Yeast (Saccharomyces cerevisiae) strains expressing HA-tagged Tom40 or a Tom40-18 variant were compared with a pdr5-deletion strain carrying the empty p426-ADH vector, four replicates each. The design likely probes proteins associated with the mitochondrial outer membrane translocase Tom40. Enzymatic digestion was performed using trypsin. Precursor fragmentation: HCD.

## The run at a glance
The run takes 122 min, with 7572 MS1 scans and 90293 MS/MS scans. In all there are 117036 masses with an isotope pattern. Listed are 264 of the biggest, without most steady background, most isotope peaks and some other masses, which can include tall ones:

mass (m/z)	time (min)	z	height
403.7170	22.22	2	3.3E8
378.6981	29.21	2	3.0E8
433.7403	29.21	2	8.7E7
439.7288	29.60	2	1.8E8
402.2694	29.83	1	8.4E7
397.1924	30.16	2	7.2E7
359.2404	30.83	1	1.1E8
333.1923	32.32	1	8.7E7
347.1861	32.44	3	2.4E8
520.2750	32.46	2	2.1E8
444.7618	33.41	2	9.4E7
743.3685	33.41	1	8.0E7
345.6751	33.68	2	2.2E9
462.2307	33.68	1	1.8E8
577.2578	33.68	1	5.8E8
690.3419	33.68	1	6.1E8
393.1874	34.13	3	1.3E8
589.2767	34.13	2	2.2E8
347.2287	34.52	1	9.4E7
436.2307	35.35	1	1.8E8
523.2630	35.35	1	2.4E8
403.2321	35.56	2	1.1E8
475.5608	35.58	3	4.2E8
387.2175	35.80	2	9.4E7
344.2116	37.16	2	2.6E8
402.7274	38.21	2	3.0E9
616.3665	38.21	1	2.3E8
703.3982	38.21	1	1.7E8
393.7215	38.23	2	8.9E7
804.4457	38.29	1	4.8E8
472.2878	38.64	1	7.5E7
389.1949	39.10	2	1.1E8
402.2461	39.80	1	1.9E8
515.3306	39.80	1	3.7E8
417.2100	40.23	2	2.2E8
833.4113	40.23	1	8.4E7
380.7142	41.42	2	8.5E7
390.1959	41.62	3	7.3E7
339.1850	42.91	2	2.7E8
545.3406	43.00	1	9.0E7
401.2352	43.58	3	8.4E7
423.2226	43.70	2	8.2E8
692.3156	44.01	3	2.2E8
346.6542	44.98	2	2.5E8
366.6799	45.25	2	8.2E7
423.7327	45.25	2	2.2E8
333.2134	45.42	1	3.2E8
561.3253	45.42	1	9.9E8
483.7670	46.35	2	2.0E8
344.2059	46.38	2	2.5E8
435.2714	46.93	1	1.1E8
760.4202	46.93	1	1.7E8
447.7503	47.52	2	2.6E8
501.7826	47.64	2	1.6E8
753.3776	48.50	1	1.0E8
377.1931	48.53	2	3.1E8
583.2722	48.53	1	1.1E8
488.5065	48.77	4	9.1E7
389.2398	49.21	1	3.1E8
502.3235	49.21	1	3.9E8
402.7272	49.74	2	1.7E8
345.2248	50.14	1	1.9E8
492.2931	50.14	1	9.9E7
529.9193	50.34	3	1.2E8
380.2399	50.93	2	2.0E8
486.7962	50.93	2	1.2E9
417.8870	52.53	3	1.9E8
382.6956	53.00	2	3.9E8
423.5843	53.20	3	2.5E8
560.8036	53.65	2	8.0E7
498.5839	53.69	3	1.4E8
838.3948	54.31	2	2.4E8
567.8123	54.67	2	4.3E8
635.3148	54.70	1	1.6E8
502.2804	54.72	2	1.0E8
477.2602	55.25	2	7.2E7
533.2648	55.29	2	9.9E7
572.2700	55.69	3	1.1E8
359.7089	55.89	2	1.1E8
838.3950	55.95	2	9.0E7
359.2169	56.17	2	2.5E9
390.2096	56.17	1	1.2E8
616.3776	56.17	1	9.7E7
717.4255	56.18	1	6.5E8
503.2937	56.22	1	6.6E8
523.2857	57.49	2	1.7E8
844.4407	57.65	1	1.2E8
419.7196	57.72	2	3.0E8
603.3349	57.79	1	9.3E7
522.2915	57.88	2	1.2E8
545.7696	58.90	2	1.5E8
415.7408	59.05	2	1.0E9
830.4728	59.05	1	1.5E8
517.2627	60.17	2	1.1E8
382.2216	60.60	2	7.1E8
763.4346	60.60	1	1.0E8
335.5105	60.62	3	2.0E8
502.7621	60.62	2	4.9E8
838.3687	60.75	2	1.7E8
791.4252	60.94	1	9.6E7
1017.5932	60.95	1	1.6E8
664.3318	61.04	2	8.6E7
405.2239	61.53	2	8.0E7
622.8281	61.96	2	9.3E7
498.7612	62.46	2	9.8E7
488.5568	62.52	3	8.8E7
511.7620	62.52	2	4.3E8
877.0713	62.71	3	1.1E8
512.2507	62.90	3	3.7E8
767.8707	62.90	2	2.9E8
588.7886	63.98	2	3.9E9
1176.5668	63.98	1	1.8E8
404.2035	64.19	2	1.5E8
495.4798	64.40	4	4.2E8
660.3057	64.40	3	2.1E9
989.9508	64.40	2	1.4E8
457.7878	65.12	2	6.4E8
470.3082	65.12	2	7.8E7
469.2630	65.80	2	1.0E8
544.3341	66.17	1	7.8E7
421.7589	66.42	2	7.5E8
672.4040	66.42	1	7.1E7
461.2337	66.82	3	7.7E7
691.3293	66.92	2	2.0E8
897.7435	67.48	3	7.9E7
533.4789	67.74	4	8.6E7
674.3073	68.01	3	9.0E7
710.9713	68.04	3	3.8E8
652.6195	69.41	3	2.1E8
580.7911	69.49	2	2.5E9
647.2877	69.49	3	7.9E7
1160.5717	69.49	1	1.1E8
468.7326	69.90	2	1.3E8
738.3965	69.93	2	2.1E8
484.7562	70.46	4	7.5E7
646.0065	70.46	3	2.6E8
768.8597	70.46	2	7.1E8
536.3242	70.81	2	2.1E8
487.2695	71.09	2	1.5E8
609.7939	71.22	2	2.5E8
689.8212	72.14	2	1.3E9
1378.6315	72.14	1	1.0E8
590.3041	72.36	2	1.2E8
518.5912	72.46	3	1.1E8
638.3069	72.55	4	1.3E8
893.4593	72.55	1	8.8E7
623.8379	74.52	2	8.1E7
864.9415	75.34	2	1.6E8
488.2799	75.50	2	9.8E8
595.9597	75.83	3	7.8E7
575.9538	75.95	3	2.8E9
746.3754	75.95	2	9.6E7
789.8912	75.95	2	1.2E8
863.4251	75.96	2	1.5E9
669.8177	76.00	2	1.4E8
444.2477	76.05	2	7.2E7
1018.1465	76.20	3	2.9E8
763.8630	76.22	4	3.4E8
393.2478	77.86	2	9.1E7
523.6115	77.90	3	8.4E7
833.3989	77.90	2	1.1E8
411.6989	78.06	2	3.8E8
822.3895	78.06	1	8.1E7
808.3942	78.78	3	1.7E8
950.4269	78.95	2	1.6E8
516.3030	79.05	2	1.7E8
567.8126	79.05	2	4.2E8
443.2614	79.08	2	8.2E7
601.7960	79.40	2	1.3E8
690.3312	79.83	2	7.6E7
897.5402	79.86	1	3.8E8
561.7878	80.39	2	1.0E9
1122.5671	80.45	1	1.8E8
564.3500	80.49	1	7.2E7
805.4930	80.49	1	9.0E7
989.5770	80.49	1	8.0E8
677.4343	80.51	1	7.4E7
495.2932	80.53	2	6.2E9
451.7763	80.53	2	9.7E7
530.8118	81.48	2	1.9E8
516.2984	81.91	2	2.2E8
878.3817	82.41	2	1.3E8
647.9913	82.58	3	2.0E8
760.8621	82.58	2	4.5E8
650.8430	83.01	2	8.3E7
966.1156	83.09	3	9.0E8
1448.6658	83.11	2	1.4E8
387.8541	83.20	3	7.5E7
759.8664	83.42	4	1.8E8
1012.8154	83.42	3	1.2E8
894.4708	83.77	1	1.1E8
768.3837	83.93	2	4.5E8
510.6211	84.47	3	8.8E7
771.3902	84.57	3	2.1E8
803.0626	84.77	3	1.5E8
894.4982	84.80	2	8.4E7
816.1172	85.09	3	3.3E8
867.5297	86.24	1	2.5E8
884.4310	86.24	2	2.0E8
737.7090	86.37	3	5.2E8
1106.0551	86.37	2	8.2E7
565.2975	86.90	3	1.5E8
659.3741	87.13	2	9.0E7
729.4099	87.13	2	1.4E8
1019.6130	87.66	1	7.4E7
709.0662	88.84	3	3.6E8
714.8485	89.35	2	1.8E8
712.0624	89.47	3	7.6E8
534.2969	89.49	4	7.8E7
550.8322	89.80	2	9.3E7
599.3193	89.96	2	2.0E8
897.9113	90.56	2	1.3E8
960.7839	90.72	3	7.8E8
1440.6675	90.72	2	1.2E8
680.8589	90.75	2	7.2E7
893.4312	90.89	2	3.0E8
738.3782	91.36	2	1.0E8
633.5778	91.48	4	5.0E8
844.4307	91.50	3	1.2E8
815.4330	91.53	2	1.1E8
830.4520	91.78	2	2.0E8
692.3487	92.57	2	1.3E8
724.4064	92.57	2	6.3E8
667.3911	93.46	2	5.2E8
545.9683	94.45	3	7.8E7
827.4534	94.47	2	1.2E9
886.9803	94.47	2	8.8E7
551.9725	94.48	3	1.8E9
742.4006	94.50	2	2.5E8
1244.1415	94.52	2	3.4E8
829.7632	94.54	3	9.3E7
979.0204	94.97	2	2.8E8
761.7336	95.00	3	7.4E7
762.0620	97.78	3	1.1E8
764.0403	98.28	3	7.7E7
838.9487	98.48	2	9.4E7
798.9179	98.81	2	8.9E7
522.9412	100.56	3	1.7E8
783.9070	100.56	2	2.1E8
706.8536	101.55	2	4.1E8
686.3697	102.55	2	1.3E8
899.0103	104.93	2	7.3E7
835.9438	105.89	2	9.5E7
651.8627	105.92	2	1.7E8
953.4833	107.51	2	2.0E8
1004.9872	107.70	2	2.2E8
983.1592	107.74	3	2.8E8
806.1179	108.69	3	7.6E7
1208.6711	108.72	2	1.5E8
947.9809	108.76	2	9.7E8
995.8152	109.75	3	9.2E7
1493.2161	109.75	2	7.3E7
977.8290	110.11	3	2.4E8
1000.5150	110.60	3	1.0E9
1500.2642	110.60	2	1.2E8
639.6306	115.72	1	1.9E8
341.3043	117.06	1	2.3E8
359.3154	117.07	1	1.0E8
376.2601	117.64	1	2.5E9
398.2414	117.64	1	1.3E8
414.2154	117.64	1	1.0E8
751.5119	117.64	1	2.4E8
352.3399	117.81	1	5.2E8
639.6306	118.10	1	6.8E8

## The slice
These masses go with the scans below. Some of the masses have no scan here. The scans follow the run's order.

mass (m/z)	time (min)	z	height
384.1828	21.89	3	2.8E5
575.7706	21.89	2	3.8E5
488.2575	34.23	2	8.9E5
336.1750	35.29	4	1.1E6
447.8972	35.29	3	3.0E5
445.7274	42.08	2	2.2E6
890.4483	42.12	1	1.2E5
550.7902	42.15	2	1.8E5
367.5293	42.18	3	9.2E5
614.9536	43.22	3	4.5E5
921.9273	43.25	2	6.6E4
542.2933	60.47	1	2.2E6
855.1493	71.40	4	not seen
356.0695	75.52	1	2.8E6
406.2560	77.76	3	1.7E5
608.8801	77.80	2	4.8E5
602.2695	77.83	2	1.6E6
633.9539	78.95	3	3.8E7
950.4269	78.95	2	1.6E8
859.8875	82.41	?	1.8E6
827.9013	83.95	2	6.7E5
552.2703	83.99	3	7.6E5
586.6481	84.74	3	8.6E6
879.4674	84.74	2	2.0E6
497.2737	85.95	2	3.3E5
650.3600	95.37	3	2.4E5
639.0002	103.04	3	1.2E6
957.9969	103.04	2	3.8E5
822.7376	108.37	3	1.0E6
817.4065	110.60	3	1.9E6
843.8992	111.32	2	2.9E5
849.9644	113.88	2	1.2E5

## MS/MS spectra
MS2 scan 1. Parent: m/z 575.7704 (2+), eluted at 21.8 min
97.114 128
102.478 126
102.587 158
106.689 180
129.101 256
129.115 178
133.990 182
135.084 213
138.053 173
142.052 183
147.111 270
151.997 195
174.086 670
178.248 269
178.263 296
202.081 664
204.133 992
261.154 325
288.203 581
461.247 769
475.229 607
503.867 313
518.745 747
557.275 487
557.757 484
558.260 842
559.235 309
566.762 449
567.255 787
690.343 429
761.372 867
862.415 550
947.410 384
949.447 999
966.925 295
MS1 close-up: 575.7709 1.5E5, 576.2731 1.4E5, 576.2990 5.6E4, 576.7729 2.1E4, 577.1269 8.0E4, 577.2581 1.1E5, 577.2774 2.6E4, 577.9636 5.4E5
Putative IDs:
- NSSTANKEDGK | 99%
Peaks accounted for: y1-H2O at 129.101 | y1 at 147.111 | a2 at 174.086 | b2 at 202.081 | y2 at 204.133 | y9^2 at 475.229 | y10^2 at 518.745 | prec-H2O^2 at 566.762 | prec-NH3^2 at 567.255 | y6 at 690.343 | y7 at 761.372 | y8 at 862.415 | b9 at 947.410 | y9 at 949.447

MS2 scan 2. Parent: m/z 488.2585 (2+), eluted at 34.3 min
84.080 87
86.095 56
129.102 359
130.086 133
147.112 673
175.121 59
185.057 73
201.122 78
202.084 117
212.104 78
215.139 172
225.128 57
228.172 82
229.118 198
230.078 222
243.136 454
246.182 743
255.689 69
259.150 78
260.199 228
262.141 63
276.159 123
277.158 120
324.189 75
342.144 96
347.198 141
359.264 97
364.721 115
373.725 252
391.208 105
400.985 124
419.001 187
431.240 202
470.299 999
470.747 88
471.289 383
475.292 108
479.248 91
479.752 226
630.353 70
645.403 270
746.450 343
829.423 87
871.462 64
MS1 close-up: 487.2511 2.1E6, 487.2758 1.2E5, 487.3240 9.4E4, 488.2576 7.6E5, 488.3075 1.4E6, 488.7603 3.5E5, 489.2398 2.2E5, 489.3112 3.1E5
Putative IDs:
- NDTGLKAEK | 99%
Peaks accounted for: Imm-L/I at 86.095 | y1-H2O at 129.102 | y1-NH3 at 130.086 | y1 at 147.112 | a2 at 202.084 | b2 at 230.078 | y2 at 276.159 | y3 at 347.198 | y7-H2O^2 at 364.721 | y7^2 at 373.725 | y8^2 at 431.240 | y4 at 475.292 | prec-H2O^2 at 479.248 | prec-NH3^2 at 479.752 | y6 at 645.403 | y7 at 746.450 | b8 at 829.423

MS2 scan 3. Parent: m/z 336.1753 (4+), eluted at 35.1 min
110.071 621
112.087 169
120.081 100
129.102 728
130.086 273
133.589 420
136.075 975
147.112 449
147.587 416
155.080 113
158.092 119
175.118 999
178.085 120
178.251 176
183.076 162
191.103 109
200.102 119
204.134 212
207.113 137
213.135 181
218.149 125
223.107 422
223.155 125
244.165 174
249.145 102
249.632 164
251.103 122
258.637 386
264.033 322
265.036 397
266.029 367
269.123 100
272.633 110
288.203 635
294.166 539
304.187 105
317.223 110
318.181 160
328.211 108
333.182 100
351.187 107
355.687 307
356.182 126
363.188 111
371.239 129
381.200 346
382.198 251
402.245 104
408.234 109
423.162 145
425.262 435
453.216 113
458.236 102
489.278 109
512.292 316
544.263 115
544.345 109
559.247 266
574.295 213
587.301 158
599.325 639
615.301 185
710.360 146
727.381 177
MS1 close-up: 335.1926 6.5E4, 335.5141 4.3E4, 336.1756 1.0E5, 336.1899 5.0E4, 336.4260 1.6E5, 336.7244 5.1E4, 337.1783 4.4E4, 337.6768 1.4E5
Putative IDs:
- RHSYAQSSHIR | 99%
Peaks accounted for: Imm-H at 110.071 | Imm-R-NH3 at 112.087 | Imm-Y at 136.075 | b2^2 at 147.587 | y1-NH3 at 158.092 | y1 at 175.118 | b3^2 at 191.103 | int AQ at 200.102 | y3^2 at 213.135 | int SY-CO at 223.107 | int SY at 251.103 | b4^2 at 272.633 | y2 at 288.203 | b2 at 294.166 | y6-NH3^2 at 355.687 | b3-H2O at 363.188 | b3 at 381.200 | y3-NH3 at 408.234 | y3 at 425.262 | y4 at 512.292 | b4 at 544.263 | a5 at 587.301 | y5 at 599.325 | b5 at 615.301 | y6-NH3 at 710.360 | y6 at 727.381

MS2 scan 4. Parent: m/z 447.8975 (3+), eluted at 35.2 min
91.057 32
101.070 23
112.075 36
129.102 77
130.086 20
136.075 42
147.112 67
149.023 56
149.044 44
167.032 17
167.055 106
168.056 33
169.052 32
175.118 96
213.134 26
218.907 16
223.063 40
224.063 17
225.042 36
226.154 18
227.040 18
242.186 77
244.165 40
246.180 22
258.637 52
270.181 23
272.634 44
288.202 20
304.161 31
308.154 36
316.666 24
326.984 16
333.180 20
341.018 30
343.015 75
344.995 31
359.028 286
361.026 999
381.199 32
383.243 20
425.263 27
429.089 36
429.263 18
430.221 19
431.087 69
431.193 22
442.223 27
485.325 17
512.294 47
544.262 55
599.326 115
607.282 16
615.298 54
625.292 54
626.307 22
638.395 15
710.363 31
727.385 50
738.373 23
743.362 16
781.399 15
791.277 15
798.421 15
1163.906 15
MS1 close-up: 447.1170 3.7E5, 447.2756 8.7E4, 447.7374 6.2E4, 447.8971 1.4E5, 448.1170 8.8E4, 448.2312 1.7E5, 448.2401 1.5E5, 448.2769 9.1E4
Same neutral mass as scan 3, at another charge and at about the same time. The peaks in common include that scan's b5, y1, y2, y3, y3^2, y4, y5 and y6.
Putative IDs:
- RHSYAQSSHIR | 99%
Peaks accounted for: Imm-Q at 101.070 | Imm-Y at 136.075 | y1 at 175.118 | y3^2 at 213.134 | b4^2 at 272.634 | y2 at 288.202 | b5^2 at 308.154 | b3 at 381.199 | y3 at 425.263 | prec-NH3^3 at 442.223 | y4 at 512.294 | b4 at 544.262 | y5 at 599.326 | b5 at 615.298 | y6-NH3 at 710.363 | y6 at 727.385 | b6 at 743.362 | y7-NH3 at 781.399 | y7 at 798.421

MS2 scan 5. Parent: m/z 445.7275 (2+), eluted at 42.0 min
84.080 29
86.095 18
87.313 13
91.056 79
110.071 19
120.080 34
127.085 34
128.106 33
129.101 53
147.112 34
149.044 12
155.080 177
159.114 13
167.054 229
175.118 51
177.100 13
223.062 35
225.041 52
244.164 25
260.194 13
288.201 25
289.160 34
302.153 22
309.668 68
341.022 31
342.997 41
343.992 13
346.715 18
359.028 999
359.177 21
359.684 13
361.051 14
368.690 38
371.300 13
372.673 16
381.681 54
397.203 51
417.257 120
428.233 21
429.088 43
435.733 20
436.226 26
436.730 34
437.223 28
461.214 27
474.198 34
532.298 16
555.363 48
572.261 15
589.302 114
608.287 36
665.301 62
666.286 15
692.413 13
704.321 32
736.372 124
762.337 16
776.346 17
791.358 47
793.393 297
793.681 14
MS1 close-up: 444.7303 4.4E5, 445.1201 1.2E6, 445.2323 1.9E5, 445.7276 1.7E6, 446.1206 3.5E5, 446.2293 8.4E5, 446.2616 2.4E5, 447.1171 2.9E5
Putative IDs:
- PGFGDNRK | 98%
Peaks accounted for: Imm-K-NH3 at 84.080 | Imm-F at 120.080 | a2 at 127.085 | y1-H2O at 129.101 | y1 at 147.112 | b2 at 155.080 | b3 at 302.153 | b4 at 359.177 | y6-H2O^2 at 359.684 | y6^2 at 368.690 | b7^2 at 372.673 | y7^2 at 397.203 | y3 at 417.257 | b5 at 474.198 | y5 at 589.302 | y6 at 736.372 | y7 at 793.393

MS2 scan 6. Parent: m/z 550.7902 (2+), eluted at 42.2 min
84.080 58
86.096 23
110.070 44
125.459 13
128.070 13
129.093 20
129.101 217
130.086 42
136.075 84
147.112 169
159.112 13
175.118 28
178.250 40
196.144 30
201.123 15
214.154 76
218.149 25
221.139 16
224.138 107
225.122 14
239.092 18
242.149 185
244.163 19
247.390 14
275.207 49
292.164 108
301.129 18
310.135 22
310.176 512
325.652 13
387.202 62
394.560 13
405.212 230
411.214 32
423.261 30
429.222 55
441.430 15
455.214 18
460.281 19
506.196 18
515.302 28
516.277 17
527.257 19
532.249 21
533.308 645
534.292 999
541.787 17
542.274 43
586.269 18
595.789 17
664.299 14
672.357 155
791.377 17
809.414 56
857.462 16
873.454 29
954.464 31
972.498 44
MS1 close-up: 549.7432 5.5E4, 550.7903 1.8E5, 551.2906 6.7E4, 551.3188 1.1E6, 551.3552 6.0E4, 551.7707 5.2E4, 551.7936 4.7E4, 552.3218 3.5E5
Putative IDs:
- KYHPDELAK | 99%
Peaks accounted for: Imm-K-NH3 at 84.080 | Imm-L/I at 86.096 | Imm-H at 110.070 | y1-H2O at 129.101 | y1-NH3 at 130.086 | Imm-Y at 136.075 | y1 at 147.112 | y2-NH3 at 201.123 | y2 at 218.149 | b2 at 292.164 | y7^2 at 405.212 | b3-H2O at 411.214 | b3 at 429.222 | int PDEL at 455.214 | y4 at 460.281 | prec-H2O^2 at 541.787 | prec-NH3^2 at 542.274 | y6 at 672.357 | y7 at 809.414 | b8 at 954.464

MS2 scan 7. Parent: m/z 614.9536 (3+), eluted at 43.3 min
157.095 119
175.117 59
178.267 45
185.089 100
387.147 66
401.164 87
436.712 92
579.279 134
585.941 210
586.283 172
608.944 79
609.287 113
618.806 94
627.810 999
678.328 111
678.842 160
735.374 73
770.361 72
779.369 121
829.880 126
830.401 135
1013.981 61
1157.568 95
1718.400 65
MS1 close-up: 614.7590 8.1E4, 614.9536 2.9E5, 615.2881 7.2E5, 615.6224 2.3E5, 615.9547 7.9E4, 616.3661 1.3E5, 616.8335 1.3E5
Putative IDs:
- SPTDSTPPSTHTEDSKR | 99%
Peaks accounted for: a2 at 157.095 | y1 at 175.117 | b2 at 185.089 | b4 at 401.164 | y7^2 at 436.712 | y10^2 at 579.279 | y16^3 at 585.941 | prec-H2O^3 at 608.944 | prec-NH3^3 at 609.287 | y11-H2O^2 at 618.806 | y11^2 at 627.810 | y12^2 at 678.328 | y6 at 735.374 | y14-H2O^2 at 770.361 | y14^2 at 779.369 | y15^2 at 829.880 | y10 at 1157.568

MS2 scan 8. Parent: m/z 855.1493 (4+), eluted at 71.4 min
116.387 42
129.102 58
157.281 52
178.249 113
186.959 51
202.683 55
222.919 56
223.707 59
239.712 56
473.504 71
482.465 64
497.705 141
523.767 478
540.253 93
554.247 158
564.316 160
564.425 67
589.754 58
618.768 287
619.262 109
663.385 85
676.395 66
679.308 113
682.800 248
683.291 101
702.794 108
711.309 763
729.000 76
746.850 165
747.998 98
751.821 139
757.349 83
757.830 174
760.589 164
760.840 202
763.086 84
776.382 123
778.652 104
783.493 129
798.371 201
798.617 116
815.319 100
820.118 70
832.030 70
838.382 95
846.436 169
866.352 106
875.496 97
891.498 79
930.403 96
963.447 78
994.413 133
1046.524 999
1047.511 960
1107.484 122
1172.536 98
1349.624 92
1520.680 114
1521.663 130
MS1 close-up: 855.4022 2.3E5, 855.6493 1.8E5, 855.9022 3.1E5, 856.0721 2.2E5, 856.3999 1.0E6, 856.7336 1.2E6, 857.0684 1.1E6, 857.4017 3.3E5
Putative IDs: not identified

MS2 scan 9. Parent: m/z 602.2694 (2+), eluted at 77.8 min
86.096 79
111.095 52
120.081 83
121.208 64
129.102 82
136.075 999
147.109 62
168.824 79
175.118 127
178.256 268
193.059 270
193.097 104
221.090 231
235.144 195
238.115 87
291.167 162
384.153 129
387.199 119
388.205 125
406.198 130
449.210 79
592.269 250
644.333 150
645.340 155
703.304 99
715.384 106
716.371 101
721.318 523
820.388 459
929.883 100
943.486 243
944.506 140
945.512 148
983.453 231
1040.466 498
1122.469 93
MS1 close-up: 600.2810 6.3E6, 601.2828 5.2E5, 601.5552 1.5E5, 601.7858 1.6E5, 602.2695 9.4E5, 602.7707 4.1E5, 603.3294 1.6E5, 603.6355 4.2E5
Putative IDs:
- YGYVEWDGSK | 99%
Peaks accounted for: y1-H2O at 129.102 | Imm-Y at 136.075 | a2 at 193.097 | b2 at 221.090 | y3 at 291.167 | b3 at 384.153 | y4 at 406.198 | y5 at 592.269 | y6-H2O at 703.304 | y6 at 721.318 | y7 at 820.388 | y8 at 983.453 | y9 at 1040.466

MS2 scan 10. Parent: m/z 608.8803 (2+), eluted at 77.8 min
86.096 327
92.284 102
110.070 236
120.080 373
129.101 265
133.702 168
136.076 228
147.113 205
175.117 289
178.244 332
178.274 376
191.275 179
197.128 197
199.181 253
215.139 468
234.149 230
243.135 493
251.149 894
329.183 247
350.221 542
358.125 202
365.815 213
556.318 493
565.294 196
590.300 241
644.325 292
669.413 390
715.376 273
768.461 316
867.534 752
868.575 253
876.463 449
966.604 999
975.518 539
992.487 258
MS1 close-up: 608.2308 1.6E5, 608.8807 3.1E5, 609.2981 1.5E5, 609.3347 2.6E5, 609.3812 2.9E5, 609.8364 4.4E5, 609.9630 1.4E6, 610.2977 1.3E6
Putative IDs:
- IHVVVIGPGLGR | 99%
Peaks accounted for: Imm-L/I at 86.096 | Imm-H at 110.070 | y1 at 175.117 | b2 at 251.149 | b3 at 350.221 | y6 at 556.318 | y7 at 669.413 | y8 at 768.461 | y9 at 867.534 | y10 at 966.604

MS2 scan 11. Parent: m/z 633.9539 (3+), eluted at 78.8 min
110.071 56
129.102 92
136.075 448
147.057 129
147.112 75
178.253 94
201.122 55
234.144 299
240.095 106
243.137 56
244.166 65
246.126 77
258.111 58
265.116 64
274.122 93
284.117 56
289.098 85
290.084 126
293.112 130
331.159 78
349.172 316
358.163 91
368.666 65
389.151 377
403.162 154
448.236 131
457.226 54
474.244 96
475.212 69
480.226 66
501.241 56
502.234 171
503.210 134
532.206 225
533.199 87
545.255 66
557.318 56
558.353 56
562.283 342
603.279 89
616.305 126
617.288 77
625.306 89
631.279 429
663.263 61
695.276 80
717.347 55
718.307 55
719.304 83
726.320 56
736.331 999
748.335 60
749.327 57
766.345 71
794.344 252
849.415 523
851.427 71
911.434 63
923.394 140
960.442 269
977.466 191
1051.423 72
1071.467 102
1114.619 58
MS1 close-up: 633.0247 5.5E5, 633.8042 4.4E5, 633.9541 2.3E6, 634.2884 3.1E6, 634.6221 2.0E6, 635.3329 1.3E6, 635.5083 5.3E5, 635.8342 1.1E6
Putative IDs:
- VC[+71.0371]DIEYEQLC[+71.0371]NVDSK | 90%
Peaks accounted for: y1-H2O at 129.102 | Imm-Y at 136.075 | y1 at 147.112 | y2 at 234.144 | a2 at 246.126 | int EQ at 258.111 | int EY-CO at 265.116 | b2 at 274.122 | int C[+71.0371]N at 289.098 | int EY at 293.112 | y3-H2O at 331.159 | y3 at 349.172 | int DIE at 358.163 | y6^2 at 368.666 | b3 at 389.151 | int C[+71.0371]DI at 403.162 | y4 at 448.236 | y8-H2O^2 at 480.226 | b4 at 502.234 | int C[+71.0371]DIE at 532.206 | y5-NH3 at 545.255 | y5 at 562.283 | a5 at 603.279 | b5 at 631.279 | y6-H2O at 718.307 | y6-NH3 at 719.304 | y6 at 736.331 | a6 at 766.345 | b6 at 794.344 | y7 at 849.415 | b7 at 923.394 | y8-NH3 at 960.442 | y8 at 977.466 | b8 at 1051.423

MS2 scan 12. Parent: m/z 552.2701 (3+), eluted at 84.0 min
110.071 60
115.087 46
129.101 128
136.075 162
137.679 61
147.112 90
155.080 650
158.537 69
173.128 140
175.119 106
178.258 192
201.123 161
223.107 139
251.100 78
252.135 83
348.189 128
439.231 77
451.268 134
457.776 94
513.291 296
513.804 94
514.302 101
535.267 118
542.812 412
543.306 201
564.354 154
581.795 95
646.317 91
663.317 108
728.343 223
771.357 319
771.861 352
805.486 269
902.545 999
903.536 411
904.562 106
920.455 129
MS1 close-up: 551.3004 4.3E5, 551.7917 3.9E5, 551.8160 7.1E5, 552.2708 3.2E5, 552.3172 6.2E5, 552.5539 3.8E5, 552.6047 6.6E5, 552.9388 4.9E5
Putative IDs:
- ISYEEIEKWESNK | 99%
Peaks accounted for: Imm-Y at 136.075 | y1 at 147.112 | a2 at 173.128 | b2 at 201.123 | y3 at 348.189 | y9^2 at 581.795 | y10^2 at 646.317 | y5 at 663.317 | y12^2 at 771.357 | y12^2+i at 771.861 | y7 at 920.455

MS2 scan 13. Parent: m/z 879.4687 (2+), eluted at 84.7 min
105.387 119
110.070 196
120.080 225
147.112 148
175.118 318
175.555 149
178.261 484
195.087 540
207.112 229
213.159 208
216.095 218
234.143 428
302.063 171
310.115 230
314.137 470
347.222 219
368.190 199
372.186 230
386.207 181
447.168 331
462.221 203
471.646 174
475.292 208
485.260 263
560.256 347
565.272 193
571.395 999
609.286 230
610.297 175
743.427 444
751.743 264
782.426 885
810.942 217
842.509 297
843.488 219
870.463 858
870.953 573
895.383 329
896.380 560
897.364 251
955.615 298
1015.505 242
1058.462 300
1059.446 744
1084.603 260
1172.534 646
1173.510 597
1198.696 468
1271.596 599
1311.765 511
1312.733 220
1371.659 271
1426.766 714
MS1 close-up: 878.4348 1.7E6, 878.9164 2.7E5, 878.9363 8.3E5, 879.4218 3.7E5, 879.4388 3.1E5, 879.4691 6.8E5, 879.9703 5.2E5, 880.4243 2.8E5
Putative IDs:
- HGHDINELVGDGIILR | 99%
Peaks accounted for: Imm-H at 110.070 | y1 at 175.118 | b2 at 195.087 | int LV at 213.159 | int GHD at 310.115 | b3-H2O at 314.137 | b4 at 447.168 | b5 at 560.256 | y5 at 571.395 | y7 at 743.427 | y14^2 at 782.426 | y15^2 at 810.942 | y8 at 842.509 | prec-H2O^2 at 870.463 | prec-NH3^2 at 870.953 | b9 at 1015.505 | y11 at 1198.696 | y12 at 1311.765 | y13 at 1426.766

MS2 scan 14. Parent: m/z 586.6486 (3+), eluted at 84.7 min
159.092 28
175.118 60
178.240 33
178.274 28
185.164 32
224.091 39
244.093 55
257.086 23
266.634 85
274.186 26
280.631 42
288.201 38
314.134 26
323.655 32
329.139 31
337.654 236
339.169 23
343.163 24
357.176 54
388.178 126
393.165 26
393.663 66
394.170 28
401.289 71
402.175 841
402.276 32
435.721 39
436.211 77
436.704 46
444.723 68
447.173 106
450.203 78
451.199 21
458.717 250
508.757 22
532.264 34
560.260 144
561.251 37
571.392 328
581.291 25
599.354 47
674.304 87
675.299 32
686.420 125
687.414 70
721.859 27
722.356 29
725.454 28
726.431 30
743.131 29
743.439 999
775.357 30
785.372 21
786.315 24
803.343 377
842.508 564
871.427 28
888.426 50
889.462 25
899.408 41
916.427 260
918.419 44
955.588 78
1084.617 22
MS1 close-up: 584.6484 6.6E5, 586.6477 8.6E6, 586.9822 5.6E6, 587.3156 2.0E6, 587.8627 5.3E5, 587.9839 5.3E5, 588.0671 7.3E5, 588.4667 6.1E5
The same neutral mass as scan 13, in a different charge state and at about the same time. The peaks in common include scan 13's b4, b5, y1, y5, y7 and y8.
Putative IDs:
- HGHDINELVGDGIILR | 99%
Peaks accounted for: y1 at 175.118 | b4^2 at 224.091 | int NE at 244.093 | b5^2 at 280.631 | y2 at 288.201 | b3-H2O at 314.134 | b6-NH3^2 at 329.139 | b6^2 at 337.654 | int DIN at 343.163 | int INE at 357.176 | b7-H2O^2 at 393.165 | b7-NH3^2 at 393.663 | y3 at 401.289 | b7^2 at 402.175 | b4 at 447.173 | b8-NH3^2 at 450.203 | b8^2 at 458.717 | a5 at 532.264 | b5 at 560.260 | y5 at 571.392 | b6 at 674.304 | y6 at 686.420 | y7 at 743.439 | b7-NH3 at 786.315 | b7 at 803.343 | y8 at 842.508 | a8 at 888.426 | b8-NH3 at 899.408 | b8 at 916.427 | y9 at 955.588

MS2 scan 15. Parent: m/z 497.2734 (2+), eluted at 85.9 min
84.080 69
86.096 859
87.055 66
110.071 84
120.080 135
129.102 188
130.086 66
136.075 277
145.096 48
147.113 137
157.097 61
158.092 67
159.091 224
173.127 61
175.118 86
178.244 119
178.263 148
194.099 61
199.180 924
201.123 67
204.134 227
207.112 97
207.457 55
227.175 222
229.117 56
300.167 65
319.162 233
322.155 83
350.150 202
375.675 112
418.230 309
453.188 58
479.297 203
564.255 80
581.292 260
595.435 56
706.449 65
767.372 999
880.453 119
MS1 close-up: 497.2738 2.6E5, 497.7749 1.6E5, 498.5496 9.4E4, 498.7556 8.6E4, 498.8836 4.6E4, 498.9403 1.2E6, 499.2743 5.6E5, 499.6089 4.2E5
Putative IDs:
- IIWYVDGK | 99%
Peaks accounted for: Imm-K-NH3 at 84.080 | Imm-L/I at 86.096 | y1-H2O at 129.102 | y1-NH3 at 130.086 | Imm-Y at 136.075 | y1 at 147.113 | Imm-W at 159.091 | a2 at 199.180 | y2 at 204.134 | b2 at 227.175 | int IW at 300.167 | y3 at 319.162 | int WY-CO at 322.155 | int WY at 350.150 | y6-NH3^2 at 375.675 | y4 at 418.230 | y5 at 581.292 | y6 at 767.372 | y7 at 880.453

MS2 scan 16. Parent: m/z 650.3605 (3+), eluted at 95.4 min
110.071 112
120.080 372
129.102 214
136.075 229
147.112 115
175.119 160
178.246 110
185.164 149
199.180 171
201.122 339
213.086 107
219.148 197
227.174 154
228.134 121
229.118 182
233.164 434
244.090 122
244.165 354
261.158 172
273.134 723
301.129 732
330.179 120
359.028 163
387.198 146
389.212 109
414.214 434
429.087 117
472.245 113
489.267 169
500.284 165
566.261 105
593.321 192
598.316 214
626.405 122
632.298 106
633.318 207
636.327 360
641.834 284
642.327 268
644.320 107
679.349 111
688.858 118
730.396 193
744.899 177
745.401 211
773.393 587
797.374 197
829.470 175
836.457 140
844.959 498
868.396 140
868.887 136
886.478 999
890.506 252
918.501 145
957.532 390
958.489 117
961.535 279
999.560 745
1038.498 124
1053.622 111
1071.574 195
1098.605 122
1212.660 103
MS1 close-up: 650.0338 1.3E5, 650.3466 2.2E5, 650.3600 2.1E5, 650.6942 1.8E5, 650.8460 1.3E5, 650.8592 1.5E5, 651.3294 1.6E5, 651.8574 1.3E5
Putative IDs:
- IFSIIYNHAYTPQLIR | 99%
Peaks accounted for: Imm-H at 110.071 | Imm-F at 120.080 | Imm-Y at 136.075 | y1 at 175.119 | a2 at 233.164 | b2 at 261.158 | b3-H2O at 330.179 | y10-NH3^2 at 598.316 | y5 at 626.405 | y11-H2O^2 at 679.349 | y12^2 at 744.899 | y12^2+i at 745.401 | y14-NH3^2 at 836.457 | y14^2 at 844.959 | y7 at 890.506 | y15^2 at 918.501 | y8 at 961.535 | y9 at 1098.605 | y10 at 1212.660

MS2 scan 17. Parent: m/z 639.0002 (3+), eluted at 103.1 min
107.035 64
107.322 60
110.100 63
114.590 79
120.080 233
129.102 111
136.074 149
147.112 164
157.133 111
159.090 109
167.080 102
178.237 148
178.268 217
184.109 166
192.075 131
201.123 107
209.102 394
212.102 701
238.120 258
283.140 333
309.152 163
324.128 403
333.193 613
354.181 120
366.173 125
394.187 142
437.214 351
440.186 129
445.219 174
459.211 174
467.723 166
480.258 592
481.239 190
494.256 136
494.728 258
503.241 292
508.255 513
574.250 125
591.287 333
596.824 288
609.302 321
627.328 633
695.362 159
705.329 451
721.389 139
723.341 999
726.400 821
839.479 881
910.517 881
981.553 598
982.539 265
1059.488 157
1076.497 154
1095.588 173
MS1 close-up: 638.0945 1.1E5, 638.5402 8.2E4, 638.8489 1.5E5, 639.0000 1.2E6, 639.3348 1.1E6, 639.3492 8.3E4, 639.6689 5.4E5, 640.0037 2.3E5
Putative IDs:
- AHDIATNPNAAIVFFWK | 99%
Peaks accounted for: Imm-F at 120.080 | y1-H2O at 129.102 | y1 at 147.112 | Imm-W at 159.090 | int NP-CO at 184.109 | b2 at 209.102 | int NP at 212.102 | int PNA at 283.140 | b3 at 324.128 | y2 at 333.193 | int HDI at 366.173 | b4 at 437.214 | b9-NH3^2 at 459.211 | b9^2 at 467.723 | y3 at 480.258 | b10-NH3^2 at 494.728 | b10^2 at 503.241 | b5 at 508.255 | b6-H2O at 591.287 | y10^2 at 596.824 | b6 at 609.302 | y4 at 627.328 | y12-H2O^2 at 695.362 | b7-H2O at 705.329 | b7 at 723.341 | y5 at 726.400 | y6 at 839.479 | y7 at 910.517 | y8 at 981.553 | b11-NH3 at 1059.488 | b11 at 1076.497 | y9 at 1095.588

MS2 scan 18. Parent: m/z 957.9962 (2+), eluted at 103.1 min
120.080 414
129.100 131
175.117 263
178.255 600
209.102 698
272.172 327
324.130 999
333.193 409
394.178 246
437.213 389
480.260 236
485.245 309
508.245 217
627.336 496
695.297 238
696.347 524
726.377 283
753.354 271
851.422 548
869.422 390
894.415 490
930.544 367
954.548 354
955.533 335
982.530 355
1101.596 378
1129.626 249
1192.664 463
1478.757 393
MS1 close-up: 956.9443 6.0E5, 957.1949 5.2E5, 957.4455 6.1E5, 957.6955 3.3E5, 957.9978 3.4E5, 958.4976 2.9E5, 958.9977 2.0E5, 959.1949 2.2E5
The same neutral mass as scan 17, at another charge and at about the same time. The peaks in common include scan 17's b2, b3, b4, b5, y2, y3 and y4.
Putative IDs:
- AHDIATNPNAAIVFFWK | 99%
Peaks accounted for: Imm-F at 120.080 | y1-H2O at 129.100 | b2 at 209.102 | b3 at 324.130 | y2 at 333.193 | b4 at 437.213 | y3 at 480.260 | b5 at 508.245 | y4 at 627.336 | y10 at 1192.664 | y13 at 1478.757

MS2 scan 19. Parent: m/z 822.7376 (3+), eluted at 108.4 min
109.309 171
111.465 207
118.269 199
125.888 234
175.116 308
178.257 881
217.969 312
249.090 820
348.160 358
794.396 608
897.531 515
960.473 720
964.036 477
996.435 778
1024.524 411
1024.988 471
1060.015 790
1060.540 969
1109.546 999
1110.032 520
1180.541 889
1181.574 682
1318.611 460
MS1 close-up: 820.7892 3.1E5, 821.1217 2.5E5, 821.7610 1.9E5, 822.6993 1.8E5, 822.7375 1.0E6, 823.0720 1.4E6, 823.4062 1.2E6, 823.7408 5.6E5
Putative IDs:
- M[Oxidation]TVAELFLDIHAIYEEQQGSR | 90%
Peaks accounted for: y1 at 175.116 | b2 at 249.090 | b3 at 348.160 | y8 at 996.435 | y17^2 at 1024.524 | y18^2 at 1060.015 | y19^2 at 1109.546 | y10 at 1180.541

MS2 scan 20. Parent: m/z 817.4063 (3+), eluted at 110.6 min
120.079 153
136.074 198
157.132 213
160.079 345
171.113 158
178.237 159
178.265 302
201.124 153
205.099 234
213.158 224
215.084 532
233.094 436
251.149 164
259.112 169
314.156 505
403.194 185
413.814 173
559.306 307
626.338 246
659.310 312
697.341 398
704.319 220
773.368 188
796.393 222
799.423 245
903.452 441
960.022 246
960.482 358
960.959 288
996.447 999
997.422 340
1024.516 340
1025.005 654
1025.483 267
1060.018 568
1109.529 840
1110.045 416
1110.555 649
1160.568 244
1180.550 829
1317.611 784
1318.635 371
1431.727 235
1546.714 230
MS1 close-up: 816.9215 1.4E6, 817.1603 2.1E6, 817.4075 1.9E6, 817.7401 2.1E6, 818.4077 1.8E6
Relative to scan 19, the neutral mass is about 15.99 Da lighter. Shared peaks include that scan's y8, y10, y17^2 and y18^2. Moved by the same mass: scan 19's b2 to 233.094.
Putative IDs:
- MTVAELFLDIHAIYEEQQGSR | 99%
Peaks accounted for: Imm-F at 120.079 | Imm-Y at 136.074 | int VA at 171.113 | int TV at 201.124 | a2 at 205.099 | b2-H2O at 215.084 | b2 at 233.094 | int IH at 251.149 | b3-H2O at 314.156 | b4 at 403.194 | y11^2 at 659.310 | y6 at 704.319 | y13^2 at 773.368 | y15^2 at 903.452 | y8 at 996.447 | y17^2 at 1024.516 | y18^2 at 1060.018 | y9 at 1109.529 | y10 at 1180.550 | y11 at 1317.611

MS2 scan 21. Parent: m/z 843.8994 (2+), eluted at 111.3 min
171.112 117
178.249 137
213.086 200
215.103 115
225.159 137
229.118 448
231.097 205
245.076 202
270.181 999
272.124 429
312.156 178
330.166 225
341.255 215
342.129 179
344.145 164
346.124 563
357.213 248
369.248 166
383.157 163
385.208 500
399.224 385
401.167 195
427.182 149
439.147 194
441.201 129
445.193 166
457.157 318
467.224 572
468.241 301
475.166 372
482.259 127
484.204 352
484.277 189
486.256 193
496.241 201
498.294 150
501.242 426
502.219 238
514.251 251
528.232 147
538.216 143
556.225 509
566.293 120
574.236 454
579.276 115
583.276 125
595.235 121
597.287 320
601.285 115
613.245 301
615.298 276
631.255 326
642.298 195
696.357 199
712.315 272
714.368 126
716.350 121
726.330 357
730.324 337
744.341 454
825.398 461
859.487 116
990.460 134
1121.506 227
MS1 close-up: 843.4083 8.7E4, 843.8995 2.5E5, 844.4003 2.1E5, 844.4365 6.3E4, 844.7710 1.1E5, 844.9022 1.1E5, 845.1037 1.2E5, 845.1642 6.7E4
Putative IDs:
- [Gln->pyro-Glu]-QLGNAVMNLFDPNDR | 90%
Peaks accounted for: b5 at 467.224 | y4 at 501.242 | b6 at 566.293 | y8 at 990.460 | y9 at 1121.506

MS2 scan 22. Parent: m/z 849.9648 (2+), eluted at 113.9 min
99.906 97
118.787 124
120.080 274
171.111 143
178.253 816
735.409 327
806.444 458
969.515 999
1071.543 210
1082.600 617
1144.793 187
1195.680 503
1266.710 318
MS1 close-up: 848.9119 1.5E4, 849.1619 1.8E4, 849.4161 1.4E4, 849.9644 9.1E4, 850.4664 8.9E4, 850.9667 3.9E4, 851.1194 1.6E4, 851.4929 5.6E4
Putative IDs:
- EGFVALLYAAYNLVR | 90%
Peaks accounted for: Imm-F at 120.080 | int VA at 171.111 | y6 at 735.409 | y7 at 806.444 | y8 at 969.515 | y9 at 1082.600 | y10 at 1195.680 | y11 at 1266.710

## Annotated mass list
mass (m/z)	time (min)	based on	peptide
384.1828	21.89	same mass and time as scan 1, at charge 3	NSSTANKEDGK
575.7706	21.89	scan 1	NSSTANKEDGK
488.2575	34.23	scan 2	NDTGLKAEK
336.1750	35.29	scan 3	RHSYAQSSHIR
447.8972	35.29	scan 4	RHSYAQSSHIR
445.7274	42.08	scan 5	PGFGDNRK
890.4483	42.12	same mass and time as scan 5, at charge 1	PGFGDNRK
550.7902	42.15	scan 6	KYHPDELAK
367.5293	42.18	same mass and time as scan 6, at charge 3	KYHPDELAK
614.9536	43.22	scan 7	SPTDSTPPSTHTEDSKR
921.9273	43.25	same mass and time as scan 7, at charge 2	SPTDSTPPSTHTEDSKR
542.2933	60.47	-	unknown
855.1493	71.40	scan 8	unknown
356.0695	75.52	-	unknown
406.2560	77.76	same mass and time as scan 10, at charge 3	IHVVVIGPGLGR
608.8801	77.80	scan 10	IHVVVIGPGLGR
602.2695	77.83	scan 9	YGYVEWDGSK
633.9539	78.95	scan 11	VC[+71.0371]DIEYEQLC[+71.0371]NVDSK
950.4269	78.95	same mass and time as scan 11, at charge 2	VC[+71.0371]DIEYEQLC[+71.0371]NVDSK
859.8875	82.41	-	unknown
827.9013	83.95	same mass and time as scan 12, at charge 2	ISYEEIEKWESNK
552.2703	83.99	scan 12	ISYEEIEKWESNK
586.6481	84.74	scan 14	HGHDINELVGDGIILR
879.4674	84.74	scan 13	HGHDINELVGDGIILR
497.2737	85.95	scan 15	IIWYVDGK
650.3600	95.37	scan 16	IFSIIYNHAYTPQLIR
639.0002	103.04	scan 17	AHDIATNPNAAIVFFWK
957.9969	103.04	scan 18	AHDIATNPNAAIVFFWK
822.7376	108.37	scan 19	M[Oxidation]TVAELFLDIHAIYEEQQGSR
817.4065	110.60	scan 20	MTVAELFLDIHAIYEEQQGSR
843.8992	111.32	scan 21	[Gln->pyro-Glu]-QLGNAVMNLFDPNDR
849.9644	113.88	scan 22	EGFVALLYAAYNLVR